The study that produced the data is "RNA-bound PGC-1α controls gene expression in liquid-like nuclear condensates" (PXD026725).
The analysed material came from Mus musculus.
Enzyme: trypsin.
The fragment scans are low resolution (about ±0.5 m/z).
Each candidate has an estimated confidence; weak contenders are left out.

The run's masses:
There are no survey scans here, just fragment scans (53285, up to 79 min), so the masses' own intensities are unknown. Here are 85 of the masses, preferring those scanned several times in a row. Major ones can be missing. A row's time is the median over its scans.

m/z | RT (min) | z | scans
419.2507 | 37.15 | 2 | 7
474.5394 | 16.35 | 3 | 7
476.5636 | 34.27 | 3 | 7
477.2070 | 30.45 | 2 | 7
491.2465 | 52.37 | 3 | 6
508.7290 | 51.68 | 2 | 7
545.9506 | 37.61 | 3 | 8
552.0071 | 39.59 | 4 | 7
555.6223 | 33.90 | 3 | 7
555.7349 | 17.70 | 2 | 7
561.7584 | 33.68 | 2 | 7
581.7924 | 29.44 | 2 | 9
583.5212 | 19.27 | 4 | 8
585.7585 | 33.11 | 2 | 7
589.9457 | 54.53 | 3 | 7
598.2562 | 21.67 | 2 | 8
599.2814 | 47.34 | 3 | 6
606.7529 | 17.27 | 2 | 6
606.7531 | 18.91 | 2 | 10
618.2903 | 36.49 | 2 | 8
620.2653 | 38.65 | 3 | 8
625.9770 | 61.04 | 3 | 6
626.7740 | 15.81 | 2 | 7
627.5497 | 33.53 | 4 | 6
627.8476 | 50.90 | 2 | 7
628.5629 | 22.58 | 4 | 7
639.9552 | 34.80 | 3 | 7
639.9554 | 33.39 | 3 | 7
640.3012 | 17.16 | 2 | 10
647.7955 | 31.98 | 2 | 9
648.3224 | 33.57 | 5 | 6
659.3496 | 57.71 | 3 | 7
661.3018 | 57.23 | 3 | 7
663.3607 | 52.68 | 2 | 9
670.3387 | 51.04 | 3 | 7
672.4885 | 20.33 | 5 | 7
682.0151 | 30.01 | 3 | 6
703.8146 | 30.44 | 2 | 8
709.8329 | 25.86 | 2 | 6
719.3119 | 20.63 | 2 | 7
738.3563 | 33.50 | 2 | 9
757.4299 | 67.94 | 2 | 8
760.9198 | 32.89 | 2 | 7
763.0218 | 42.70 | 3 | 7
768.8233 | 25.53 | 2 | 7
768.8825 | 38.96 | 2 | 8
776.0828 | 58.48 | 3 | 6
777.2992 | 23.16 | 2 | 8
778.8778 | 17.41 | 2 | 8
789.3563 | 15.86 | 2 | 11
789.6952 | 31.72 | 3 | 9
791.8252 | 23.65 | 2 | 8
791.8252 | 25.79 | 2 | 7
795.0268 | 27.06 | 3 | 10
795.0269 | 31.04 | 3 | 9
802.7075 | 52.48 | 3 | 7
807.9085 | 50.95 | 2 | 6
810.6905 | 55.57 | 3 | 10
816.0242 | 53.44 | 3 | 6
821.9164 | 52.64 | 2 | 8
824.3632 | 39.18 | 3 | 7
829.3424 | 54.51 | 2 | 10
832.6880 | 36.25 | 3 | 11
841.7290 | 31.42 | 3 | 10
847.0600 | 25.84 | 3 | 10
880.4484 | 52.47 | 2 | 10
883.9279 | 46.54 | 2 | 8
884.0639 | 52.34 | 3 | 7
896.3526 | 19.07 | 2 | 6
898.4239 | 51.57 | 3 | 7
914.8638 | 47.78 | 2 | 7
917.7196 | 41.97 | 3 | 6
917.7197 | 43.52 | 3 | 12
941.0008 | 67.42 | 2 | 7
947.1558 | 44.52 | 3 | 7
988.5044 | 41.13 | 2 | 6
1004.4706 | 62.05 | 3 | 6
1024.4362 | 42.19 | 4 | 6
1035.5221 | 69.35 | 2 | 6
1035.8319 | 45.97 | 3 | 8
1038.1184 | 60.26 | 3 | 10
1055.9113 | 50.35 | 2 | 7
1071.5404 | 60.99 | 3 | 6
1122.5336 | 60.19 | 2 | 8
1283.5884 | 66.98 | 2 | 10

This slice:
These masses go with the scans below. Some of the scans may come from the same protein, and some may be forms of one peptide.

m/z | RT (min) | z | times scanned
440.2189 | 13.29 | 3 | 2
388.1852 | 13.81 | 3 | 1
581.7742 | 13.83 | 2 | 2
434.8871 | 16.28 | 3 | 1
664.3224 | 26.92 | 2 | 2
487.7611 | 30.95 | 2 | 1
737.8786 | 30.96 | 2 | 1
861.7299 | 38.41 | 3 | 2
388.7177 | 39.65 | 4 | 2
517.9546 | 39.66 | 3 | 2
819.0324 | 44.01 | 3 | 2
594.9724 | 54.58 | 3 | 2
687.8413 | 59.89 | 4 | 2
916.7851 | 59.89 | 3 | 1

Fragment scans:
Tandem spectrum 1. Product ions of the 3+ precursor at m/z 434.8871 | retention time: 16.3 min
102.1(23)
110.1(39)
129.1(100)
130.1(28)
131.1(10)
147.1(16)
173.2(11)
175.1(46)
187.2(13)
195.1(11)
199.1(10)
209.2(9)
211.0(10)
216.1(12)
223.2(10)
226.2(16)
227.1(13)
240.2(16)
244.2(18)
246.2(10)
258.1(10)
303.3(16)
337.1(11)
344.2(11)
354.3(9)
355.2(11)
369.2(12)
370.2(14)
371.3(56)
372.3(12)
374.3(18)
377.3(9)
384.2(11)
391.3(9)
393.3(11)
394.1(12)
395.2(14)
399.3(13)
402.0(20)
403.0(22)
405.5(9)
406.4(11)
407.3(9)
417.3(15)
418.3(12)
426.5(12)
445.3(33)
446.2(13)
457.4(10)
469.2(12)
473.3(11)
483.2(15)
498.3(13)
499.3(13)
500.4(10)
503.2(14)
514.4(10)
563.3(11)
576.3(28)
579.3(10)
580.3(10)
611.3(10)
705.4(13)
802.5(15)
Candidate: EKNEPEMAAKR 99%
Source protein: Alpha-2-macroglobulin receptor-associated protein (Lrpap1, P55302)
Peaks accounted for: 175.1 y1 | 445.3 y4 | 576.3 y5 | 102.1 a1 | 402.0 y7(2+) | 374.3 y3 | 240.2 b2-H2O | 303.3 y2 | 802.5 y7 | 483.2 b4-H2O | 446.2 y4 isotope | 705.4 y6 | 355.2 b3-NH3 or b6-H2O(2+) | 344.2 a3 or y6-H2O(2+)

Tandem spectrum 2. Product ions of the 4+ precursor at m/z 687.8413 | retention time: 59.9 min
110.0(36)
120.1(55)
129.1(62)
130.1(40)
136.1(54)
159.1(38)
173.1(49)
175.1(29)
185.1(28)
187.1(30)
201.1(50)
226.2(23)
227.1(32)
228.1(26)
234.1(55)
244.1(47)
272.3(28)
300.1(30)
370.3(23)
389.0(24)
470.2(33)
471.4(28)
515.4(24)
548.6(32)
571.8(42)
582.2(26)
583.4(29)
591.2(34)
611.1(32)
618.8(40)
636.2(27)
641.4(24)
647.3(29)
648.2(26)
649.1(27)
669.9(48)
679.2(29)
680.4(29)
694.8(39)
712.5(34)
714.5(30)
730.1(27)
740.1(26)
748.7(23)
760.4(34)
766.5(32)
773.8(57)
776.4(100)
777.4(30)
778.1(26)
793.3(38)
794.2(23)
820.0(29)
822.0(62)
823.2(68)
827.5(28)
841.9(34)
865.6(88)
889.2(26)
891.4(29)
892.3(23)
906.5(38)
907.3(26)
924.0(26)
Candidate: AEEGYENLLSPSDMAHIKSDTLISK 90%
Source protein: Alpha-2-macroglobulin receptor-associated protein (Lrpap1, P55302)
Peaks accounted for: 865.6 y16(2+) | 129.1 y1-H2O | 822.0 y15(2+) | 773.8 y14(2+) | 234.1 y2 | 136.1 Y immonium | 201.1 b2 | 173.1 a2 | 793.3 b7 | 906.5 b8 | 110.0 H immonium | 548.6 y15(3+) | 891.4 y8 | 679.2 b6 | 730.1 y13(2+) | 907.3 b8 isotope | 794.2 b7 isotope

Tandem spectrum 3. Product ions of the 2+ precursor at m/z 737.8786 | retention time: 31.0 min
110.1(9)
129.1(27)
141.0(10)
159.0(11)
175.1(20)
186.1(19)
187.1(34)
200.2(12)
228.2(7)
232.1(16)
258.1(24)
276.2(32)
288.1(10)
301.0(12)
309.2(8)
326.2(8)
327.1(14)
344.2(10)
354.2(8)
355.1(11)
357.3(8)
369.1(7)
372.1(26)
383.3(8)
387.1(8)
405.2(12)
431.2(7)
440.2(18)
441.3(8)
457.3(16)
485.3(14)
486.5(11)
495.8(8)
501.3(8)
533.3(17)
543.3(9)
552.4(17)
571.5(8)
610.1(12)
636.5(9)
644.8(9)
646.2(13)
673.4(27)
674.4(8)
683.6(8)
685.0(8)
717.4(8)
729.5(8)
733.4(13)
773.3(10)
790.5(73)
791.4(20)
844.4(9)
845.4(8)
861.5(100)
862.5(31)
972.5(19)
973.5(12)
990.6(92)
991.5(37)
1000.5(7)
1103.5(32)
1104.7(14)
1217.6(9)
Candidate: ADANLEAGSLKETR 99%
Source protein: Fibrillin-1 (Fbn1, Q61554)
Peaks accounted for: 861.5 y8 | 990.6 y9 | 790.5 y7 | 991.5 y9 isotope | 187.1 b2 | 1103.5 y10 | 276.2 y2 | 862.5 y8 isotope | 372.1 b4 | 258.1 b3 | 175.1 y1 | 791.4 y7 isotope | 533.3 y4 | 552.4 y10(2+) | 457.3 a5 | 485.3 b5 | 1104.7 y10 isotope | 733.4 y6 | 405.2 y3 | 159.0 a2 | 355.1 b4-NH3 | 344.2 a4 | 644.8 y12(2+) | 1217.6 y11 | 495.8 y9(2+) | 354.2 b4-H2O | 431.2 y8(2+)

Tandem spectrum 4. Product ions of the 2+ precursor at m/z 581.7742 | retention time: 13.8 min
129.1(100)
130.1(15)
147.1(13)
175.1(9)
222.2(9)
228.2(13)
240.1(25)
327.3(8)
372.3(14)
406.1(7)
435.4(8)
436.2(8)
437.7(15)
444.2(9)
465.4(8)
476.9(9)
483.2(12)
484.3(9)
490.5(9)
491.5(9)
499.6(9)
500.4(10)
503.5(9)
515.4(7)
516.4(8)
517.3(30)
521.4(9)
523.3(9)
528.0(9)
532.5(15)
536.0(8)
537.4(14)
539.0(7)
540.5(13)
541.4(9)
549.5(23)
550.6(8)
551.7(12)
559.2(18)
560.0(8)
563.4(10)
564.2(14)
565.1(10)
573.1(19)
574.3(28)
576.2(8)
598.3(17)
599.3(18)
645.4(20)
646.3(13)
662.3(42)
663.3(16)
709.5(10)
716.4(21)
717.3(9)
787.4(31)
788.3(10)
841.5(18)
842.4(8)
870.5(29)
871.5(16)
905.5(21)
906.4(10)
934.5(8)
Candidate: EKNEPEM(+15.99)AAK 99%
Source protein: Alpha-2-macroglobulin receptor-associated protein (Lrpap1, P55302)
Peaks accounted for: 129.1 y1-H2O | 662.3 y6 | 517.3 y9(2+) | 240.1 b2-H2O | 905.5 y8 | 573.1 precursor-H2O(2+) | 598.3 b5 | 663.3 y6 isotope | 372.3 b3 | 147.1 y1 | 483.2 b4-H2O | 906.4 y8 isotope

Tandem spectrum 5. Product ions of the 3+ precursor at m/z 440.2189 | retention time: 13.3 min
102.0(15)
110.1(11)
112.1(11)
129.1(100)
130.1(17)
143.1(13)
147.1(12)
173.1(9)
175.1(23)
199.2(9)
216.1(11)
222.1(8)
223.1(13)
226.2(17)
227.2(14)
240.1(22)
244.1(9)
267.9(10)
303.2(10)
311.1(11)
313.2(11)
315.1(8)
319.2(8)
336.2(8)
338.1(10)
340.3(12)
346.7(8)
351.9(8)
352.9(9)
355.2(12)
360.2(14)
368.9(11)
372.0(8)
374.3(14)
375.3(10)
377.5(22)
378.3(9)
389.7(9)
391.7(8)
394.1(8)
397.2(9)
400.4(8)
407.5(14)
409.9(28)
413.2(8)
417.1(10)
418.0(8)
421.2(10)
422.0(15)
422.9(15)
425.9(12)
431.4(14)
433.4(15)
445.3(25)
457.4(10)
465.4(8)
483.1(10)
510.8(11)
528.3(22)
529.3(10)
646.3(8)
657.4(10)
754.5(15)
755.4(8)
Against scan 1, this peptide measures about 16.00 Da heavier. The peaks in common include scan 1's y1, y2, y3 and y4. Shifted by that mass, divided by the ion's charge: scan 1's y7(2+) to 409.9.
Candidate: EKNEPEM(+15.99)AAKR 99%
Source protein: Alpha-2-macroglobulin receptor-associated protein (Lrpap1, P55302)
Peaks accounted for: 129.1 b2(2+) | 409.9 y7(2+) | 445.3 y4 | 175.1 y1 | 240.1 b2-H2O | 102.0 a1 | 374.3 y3 | 303.2 y2

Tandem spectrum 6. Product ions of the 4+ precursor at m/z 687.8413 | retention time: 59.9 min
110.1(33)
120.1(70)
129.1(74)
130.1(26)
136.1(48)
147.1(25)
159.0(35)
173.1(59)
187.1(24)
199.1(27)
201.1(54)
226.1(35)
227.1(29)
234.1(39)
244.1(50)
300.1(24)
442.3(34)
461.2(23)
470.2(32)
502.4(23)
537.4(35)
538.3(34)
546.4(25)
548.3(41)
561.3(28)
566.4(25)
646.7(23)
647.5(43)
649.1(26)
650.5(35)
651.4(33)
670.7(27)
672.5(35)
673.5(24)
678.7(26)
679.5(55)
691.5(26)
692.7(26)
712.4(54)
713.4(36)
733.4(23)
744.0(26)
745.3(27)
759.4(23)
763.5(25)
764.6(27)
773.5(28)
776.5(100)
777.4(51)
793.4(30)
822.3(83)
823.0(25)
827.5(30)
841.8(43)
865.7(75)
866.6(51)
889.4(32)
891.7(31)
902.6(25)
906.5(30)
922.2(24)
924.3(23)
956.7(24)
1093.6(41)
The same precursor as scan 2 and at about the same time. The peaks in common include that scan's b7, b8, y2, y8, y14(2+), y15(2+), y15(3+) and y16(2+).
Candidate: AEEGYENLLSPSDMAHIKSDTLISK 99%
Source protein: Alpha-2-macroglobulin receptor-associated protein (Lrpap1, P55302)
Peaks accounted for: 822.3 y15(2+) | 865.7 y16(2+) | 129.1 y1-H2O | 173.1 a2 | 201.1 b2 | 136.1 Y immonium | 548.3 y15(3+) | 234.1 y2 | 672.5 y12(2+) | 110.1 H immonium | 891.7 y8 | 793.4 b7 | 906.5 b8 | 773.5 y14(2+) | 561.3 y5 | 764.6 y14-H2O(2+) | 745.3 y7-H2O | 147.1 y1 | 763.5 y7 | 922.2 y17(2+)

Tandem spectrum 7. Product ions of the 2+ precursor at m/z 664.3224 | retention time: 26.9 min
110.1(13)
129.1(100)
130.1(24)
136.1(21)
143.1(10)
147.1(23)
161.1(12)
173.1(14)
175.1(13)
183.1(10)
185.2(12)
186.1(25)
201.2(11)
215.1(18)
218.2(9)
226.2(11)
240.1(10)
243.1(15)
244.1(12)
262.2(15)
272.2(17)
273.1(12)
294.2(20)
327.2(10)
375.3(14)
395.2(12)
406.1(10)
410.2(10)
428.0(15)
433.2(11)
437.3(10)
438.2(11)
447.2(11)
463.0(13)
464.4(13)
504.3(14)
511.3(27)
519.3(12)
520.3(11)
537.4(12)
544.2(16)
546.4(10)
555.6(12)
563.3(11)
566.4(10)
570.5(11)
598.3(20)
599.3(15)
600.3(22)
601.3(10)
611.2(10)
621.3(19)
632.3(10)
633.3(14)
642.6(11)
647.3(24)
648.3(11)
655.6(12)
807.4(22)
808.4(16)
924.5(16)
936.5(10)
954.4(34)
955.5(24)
Candidate: TSGKFSSEELDK 99%
Source protein: Alpha-2-macroglobulin receptor-associated protein (Lrpap1, P55302)
Peaks accounted for: 129.1 y1-H2O | 954.4 y8 | 955.5 y8 isotope | 147.1 y1 | 807.4 y7 | 262.2 y2 | 633.3 y5 | 504.3 y4 or b5-NH3 | 375.3 y3 | 655.6 precursor-H2O(2+) | 161.1 a2 | 570.5 y10(2+) | 218.2 a3

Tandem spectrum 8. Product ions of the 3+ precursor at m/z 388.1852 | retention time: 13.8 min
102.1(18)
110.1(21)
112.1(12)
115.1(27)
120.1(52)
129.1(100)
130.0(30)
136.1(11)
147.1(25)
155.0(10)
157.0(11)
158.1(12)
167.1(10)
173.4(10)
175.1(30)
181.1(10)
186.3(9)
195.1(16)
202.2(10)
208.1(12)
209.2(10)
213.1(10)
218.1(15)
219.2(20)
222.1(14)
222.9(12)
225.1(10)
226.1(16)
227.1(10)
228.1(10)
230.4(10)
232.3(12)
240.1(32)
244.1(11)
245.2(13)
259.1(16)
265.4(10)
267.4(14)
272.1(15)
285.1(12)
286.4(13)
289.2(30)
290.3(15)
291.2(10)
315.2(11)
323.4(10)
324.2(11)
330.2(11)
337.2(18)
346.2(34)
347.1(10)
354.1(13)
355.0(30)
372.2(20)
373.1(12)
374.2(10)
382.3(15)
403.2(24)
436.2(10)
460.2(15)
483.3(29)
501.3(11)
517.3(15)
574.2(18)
The same neutral mass as scan 4, at another charge and at about the same time. Shared peaks include scan 4's b3, y1 and y9(2+).
Candidate: EKNEPEM(+15.99)AAK 99%
Source protein: Alpha-2-macroglobulin receptor-associated protein (Lrpap1, P55302)
Peaks accounted for: 129.1 y1-H2O | 240.1 b2-H2O | 289.2 y3 | 147.1 y1 | 372.2 b3 | 102.1 a1 | 517.3 y9(2+) | 218.1 y2 | 501.3 b4 | 436.2 y4

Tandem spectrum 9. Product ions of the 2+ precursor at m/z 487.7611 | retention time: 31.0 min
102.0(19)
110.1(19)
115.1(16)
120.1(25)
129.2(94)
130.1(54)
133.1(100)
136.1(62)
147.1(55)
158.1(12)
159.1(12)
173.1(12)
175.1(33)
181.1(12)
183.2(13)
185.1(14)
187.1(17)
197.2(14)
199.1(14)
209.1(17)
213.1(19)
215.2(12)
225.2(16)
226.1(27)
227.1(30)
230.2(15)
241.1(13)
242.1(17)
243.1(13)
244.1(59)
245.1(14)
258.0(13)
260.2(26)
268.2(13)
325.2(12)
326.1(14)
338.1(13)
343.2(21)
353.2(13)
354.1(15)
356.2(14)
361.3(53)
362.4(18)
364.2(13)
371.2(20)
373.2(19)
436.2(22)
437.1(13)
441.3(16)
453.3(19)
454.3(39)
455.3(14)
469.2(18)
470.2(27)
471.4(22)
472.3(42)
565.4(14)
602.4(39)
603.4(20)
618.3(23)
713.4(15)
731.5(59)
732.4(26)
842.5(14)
Candidate: DQEIQTLK 95%
Source protein: Isoform 2 of Homer protein homolog 3 (Homer3, Q99JP6-2)
Peaks accounted for: 129.2 y1-H2O | 244.1 b2 | 731.5 y6 | 147.1 y1 | 361.3 y3 | 472.3 y4-NH3 | 602.4 y5 | 227.1 b2-NH3 | 226.1 b2-H2O | 732.4 y6 isotope | 260.2 y2 | 343.2 y3-H2O | 603.4 y5 isotope | 373.2 b3 | 469.2 b4-NH3 | 362.4 y3 isotope | 713.4 y6-H2O | 842.5 y7-NH3 | 356.2 b3-NH3

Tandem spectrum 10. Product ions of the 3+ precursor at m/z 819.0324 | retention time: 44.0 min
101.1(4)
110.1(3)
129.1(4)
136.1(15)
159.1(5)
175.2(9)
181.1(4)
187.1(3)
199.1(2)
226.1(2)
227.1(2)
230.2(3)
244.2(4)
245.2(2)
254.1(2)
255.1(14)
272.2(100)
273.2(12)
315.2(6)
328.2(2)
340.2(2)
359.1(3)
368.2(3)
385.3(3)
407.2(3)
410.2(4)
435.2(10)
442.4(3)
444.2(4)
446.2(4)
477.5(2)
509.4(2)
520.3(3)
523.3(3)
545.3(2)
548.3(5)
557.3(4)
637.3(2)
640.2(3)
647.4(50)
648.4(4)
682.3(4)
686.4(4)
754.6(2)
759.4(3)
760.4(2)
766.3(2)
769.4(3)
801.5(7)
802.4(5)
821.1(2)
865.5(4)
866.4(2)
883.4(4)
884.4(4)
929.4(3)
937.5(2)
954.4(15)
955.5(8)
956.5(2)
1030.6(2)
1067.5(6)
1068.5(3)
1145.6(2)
Candidate: DAQMVHSNALNEDTQDELGDPR 99%
Source protein: Alpha-2-macroglobulin receptor-associated protein (Lrpap1, P55302)
Peaks accounted for: 272.2 y2 | 954.4 b9 | 255.1 y2-NH3 | 175.2 y1 | 955.5 b9 isotope | 801.5 y7 | 1067.5 b10 | 315.2 b3 | 159.1 a2 | 446.2 b4 | 686.4 y6 | 557.3 y5 | 883.4 b8 | 682.3 b6 | 865.5 b8-H2O | 444.2 y4 | 769.4 b7 | 187.1 b2 | 110.1 H immonium | 1068.5 b10 isotope | 929.4 y8 | 545.3 b5 | 1030.6 y9 | 1145.6 y10 | 866.4 b8-H2O isotope

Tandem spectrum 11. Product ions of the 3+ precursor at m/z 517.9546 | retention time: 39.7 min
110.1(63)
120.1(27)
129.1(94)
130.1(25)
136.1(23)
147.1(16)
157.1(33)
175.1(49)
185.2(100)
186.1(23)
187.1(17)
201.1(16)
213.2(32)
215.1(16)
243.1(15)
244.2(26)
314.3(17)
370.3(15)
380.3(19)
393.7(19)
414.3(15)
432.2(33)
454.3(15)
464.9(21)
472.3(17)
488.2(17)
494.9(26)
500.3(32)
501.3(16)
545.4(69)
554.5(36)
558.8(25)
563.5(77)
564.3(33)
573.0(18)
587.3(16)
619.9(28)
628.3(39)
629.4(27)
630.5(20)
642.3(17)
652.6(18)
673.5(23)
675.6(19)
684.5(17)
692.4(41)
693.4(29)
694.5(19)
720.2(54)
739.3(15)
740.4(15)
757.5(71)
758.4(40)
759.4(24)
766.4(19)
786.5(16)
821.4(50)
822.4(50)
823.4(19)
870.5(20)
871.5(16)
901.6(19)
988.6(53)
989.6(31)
Candidate: LAELHSDLKIQER 99%
Source protein: Alpha-2-macroglobulin receptor-associated protein (Lrpap1, P55302)
Peaks accounted for: 185.2 b2 | 563.5 y9(2+) | 545.4 y4 | 110.1 H immonium | 720.2 y12(2+) | 988.6 y8 | 175.1 y1 | 432.2 y3 | 157.1 a2 or y1-H2O | 989.6 y8 isotope | 619.9 y10(2+) | 494.9 y8(2+) | 673.5 y5 | 901.6 y7 | 766.4 b7 | 393.7 y6(2+) | 684.5 y11(2+) | 314.3 b3 | 786.5 y6 | 414.3 y3-H2O

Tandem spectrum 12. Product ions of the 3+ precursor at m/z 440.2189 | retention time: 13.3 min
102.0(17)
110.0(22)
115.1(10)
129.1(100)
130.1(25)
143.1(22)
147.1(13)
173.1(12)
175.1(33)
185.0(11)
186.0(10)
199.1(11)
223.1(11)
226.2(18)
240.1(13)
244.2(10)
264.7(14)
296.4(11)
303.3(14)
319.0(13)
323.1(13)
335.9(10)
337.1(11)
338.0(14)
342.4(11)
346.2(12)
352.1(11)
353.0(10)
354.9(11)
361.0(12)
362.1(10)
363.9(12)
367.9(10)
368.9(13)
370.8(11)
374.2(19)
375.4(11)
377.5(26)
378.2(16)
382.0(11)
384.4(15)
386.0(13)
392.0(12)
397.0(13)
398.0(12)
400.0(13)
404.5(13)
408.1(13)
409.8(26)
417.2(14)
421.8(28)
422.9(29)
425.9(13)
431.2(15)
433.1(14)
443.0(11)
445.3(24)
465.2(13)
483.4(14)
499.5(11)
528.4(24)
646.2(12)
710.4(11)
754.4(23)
Same precursor as scan 5 and at about the same time. Shared peaks include scan 5's y1, y2, y3, y4 and y7(2+).
Candidate: EKNEPEM(+15.99)AAKR 99%
Source protein: Alpha-2-macroglobulin receptor-associated protein (Lrpap1, P55302)
Peaks accounted for: 175.1 y1 | 409.8 y7(2+) | 445.3 y4 | 374.2 y3 | 102.0 a1 | 303.3 y2 | 240.1 b2-H2O

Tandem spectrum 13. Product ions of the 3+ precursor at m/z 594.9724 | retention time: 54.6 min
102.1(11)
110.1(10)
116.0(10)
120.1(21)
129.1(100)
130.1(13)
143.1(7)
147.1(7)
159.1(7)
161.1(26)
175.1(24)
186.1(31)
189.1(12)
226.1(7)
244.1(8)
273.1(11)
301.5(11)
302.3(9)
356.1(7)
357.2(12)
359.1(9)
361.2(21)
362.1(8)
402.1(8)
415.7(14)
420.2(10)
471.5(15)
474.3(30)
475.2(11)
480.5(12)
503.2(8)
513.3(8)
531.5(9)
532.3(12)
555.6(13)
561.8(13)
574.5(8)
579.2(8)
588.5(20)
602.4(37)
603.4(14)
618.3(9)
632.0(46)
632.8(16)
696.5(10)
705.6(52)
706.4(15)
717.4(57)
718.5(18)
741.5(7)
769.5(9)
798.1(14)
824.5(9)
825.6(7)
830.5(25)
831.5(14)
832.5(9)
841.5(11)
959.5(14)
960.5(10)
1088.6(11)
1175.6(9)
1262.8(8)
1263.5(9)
Against scan 7, this peptide measures about 455.27 Da heavier. Moved by the same mass: that scan's y1 to 602.4 (y4 here), y2 to 717.4 (y5 here), y3 to 830.5 (y6 here), y5 to 1088.6 (y8 here), y7 to 1262.8 (y10 here).
Candidate: TSGKFSSEELDKLWR 99%
Source protein: Alpha-2-macroglobulin receptor-associated protein (Lrpap1, P55302)
Peaks accounted for: 717.4 y5 | 705.6 y11(2+) | 632.0 y10(2+) | 602.4 y4 | 474.3 y3 | 161.1 a2 | 830.5 y6 | 175.1 y1 | 120.1 F immonium | 361.2 y2 | 588.5 y9(2+) | 718.5 y5 isotope | 959.5 y7 | 798.1 y13(2+) | 831.5 y6 isotope | 603.4 y4 isotope | 480.5 y7(2+) | 189.1 b2 | 357.2 b4-NH3 | 1088.6 y8 | 841.5 y14(2+) | 475.2 y3 isotope | 696.5 y11-H2O(2+) | 960.5 y7 isotope | 769.5 y12(2+) | 824.5 b8 | 1175.6 y9 | 1262.8 y10 | 513.3 y12(3+) | 503.2 b5-H2O | 579.2 y9-H2O(2+) | 356.1 b4-H2O | 159.1 W immonium

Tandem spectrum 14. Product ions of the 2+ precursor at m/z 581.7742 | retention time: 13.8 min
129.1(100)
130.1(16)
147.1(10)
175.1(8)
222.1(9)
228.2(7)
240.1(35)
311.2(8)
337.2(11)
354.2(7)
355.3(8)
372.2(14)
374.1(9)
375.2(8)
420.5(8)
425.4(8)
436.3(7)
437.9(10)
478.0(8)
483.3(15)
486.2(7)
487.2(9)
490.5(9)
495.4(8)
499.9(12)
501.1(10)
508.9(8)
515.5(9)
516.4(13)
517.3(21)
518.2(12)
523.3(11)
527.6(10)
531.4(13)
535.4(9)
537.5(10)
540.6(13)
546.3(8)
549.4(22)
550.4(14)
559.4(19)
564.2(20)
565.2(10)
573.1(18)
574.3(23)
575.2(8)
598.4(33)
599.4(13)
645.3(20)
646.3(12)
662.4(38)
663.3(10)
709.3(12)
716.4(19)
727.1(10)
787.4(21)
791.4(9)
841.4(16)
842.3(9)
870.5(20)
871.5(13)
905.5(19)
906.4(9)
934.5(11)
The same precursor as scan 4 and at about the same time. Shared peaks include that scan's b3, b5, y1, y6, y8 and y9(2+).
Candidate: EKNEPEM(+15.99)AAK 99%
Source protein: Alpha-2-macroglobulin receptor-associated protein (Lrpap1, P55302)
Peaks accounted for: 129.1 y1-H2O | 662.4 y6 | 240.1 b2-H2O | 598.4 b5 | 517.3 y9(2+) | 645.3 y6-NH3 | 905.5 y8 | 573.1 precursor-H2O(2+) | 483.3 b4-H2O | 372.2 b3 | 599.4 b5 isotope | 709.3 b6-H2O | 663.3 y6 isotope | 147.1 y1 | 906.4 y8 isotope | 791.4 y7 | 355.3 b3-NH3 | 436.3 y4 | 354.2 b3-H2O

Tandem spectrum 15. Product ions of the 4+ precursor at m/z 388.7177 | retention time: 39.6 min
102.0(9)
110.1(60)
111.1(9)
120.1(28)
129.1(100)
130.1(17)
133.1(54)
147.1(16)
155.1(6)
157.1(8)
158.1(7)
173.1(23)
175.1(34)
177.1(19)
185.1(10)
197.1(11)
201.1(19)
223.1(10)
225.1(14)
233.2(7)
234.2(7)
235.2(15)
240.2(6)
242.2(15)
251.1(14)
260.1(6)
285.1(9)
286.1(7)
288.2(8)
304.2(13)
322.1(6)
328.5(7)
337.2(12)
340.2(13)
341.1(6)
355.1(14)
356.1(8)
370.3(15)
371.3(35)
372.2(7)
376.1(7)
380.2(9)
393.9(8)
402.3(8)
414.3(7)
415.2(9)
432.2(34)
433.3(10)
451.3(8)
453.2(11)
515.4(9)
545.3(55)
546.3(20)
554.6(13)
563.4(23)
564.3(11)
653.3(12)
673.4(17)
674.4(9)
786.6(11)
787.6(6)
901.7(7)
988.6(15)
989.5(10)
Same neutral mass as scan 11, at another charge and at about the same time. The peaks in common include that scan's y1, y3, y4, y5, y6, y6(2+), y8 and y9(2+).
Candidate: LAELHSDLKIQER 99%
Source protein: Alpha-2-macroglobulin receptor-associated protein (Lrpap1, P55302)
Peaks accounted for: 110.1 H immonium | 545.3 y4 | 175.1 y1 | 432.2 y3 | 563.4 y9(2+) | 673.4 y5 | 988.6 y8 | 304.2 y2 | 337.2 y5(2+) | 786.6 y6 | 989.5 y8 isotope | 433.3 y3 isotope | 185.1 b2 | 674.4 y5 isotope | 415.2 y3-NH3 | 393.9 y6(2+) | 451.3 y7(2+) | 414.3 y3-H2O | 787.6 y6 isotope

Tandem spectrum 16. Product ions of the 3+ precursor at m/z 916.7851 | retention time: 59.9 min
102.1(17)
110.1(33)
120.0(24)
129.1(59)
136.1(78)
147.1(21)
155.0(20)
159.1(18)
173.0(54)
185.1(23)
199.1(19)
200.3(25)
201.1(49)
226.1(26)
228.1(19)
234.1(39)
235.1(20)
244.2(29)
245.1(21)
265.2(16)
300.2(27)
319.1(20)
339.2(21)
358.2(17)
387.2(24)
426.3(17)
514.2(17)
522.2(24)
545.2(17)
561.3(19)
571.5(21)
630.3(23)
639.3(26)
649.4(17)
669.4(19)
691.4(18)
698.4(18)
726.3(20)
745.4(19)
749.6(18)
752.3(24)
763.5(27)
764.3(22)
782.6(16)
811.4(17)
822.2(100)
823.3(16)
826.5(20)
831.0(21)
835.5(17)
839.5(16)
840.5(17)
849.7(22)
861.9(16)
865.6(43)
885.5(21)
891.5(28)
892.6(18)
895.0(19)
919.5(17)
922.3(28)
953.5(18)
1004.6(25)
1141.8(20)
Same neutral mass as scan 2, at another charge and at about the same time. Recurring here: that scan's b2, y2, y8, y15(2+) and y16(2+).
Candidate: AEEGYENLLSPSDMAHIKSDTLISK 99%
Source protein: Alpha-2-macroglobulin receptor-associated protein (Lrpap1, P55302)
Peaks accounted for: 822.2 y15(2+) | 136.1 Y immonium | 129.1 y1-H2O | 173.0 a2 | 201.1 b2 | 865.6 y16(2+) | 234.1 y2 | 110.1 H immonium | 922.3 y17(2+) | 891.5 y8 | 763.5 y7 | 1004.6 y9 | 522.2 a5 | 387.2 b4 | 571.5 y10(2+) or y16-H2O(3+) | 147.1 y1 | 1141.8 y10 | 561.3 y5 | 892.6 y8 isotope

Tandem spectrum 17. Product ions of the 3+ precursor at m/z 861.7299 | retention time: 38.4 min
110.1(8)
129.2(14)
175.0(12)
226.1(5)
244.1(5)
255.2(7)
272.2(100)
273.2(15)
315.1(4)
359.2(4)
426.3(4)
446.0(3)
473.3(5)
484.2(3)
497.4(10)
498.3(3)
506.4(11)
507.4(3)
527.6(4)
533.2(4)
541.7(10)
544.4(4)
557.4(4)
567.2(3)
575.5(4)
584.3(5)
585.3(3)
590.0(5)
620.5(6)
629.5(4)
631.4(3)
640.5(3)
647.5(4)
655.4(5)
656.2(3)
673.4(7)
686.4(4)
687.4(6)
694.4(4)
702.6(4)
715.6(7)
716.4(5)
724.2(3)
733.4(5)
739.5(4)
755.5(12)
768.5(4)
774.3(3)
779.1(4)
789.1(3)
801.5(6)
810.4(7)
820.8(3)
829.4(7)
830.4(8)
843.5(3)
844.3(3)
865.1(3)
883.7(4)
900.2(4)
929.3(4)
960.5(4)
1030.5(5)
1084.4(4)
Relative to scan 10, the neutral mass is about 128.09 Da heavier. Shared peaks include that scan's y1, y2, y6, y7, y8 and y9. Moved by the same mass: that scan's b2 to 315.1 (b3 here), b5 to 673.4 (b6 here), b6 to 810.4 (b7 here).
Candidate: KDAQMVHSNALNEDTQDELGDPR 99%
Source protein: Alpha-2-macroglobulin receptor-associated protein (Lrpap1, P55302)
Peaks accounted for: 272.2 y2 | 175.0 y1 | 506.4 b9(2+) | 497.4 b9-H2O(2+) | 541.7 b10(2+) | 110.1 H immonium | 810.4 b7 | 673.4 b6 | 801.5 y7 | 244.1 b2 | 226.1 b2-H2O | 1030.5 y9 | 686.4 y6 | 315.1 b3 | 929.3 y8

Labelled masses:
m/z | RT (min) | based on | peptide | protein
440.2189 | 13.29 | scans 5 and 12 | EKNEPEM(+15.99)AAKR | Lrpap1
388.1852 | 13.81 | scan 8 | EKNEPEM(+15.99)AAK | Lrpap1
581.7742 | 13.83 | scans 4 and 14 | EKNEPEM(+15.99)AAK | Lrpap1
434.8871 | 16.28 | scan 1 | EKNEPEMAAKR | Lrpap1
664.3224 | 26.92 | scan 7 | TSGKFSSEELDK | Lrpap1
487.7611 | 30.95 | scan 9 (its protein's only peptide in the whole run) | DQEIQTLK | Homer3 (rests on one peptide)
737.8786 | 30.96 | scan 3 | ADANLEAGSLKETR | Fbn1
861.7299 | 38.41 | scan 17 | KDAQMVHSNALNEDTQDELGDPR | Lrpap1
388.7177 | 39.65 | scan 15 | LAELHSDLKIQER | Lrpap1
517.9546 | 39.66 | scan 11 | LAELHSDLKIQER | Lrpap1
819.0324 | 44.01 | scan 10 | DAQMVHSNALNEDTQDELGDPR | Lrpap1
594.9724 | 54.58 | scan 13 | TSGKFSSEELDKLWR | Lrpap1
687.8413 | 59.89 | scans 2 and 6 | AEEGYENLLSPSDMAHIKSDTLISK | Lrpap1
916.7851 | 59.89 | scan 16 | AEEGYENLLSPSDMAHIKSDTLISK | Lrpap1

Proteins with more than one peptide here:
- Scans 1, 2, 4, 5, 6, 7, 8, 10, 11, 12, 13, 14, 15, 16 and 17: 8 peptides of Alpha-2-macroglobulin receptor-associated protein (Lrpap1, P55302). These scans cover residues 41-51, 79-91, 131-153, 163-177 and 199-223 of its 360 residues.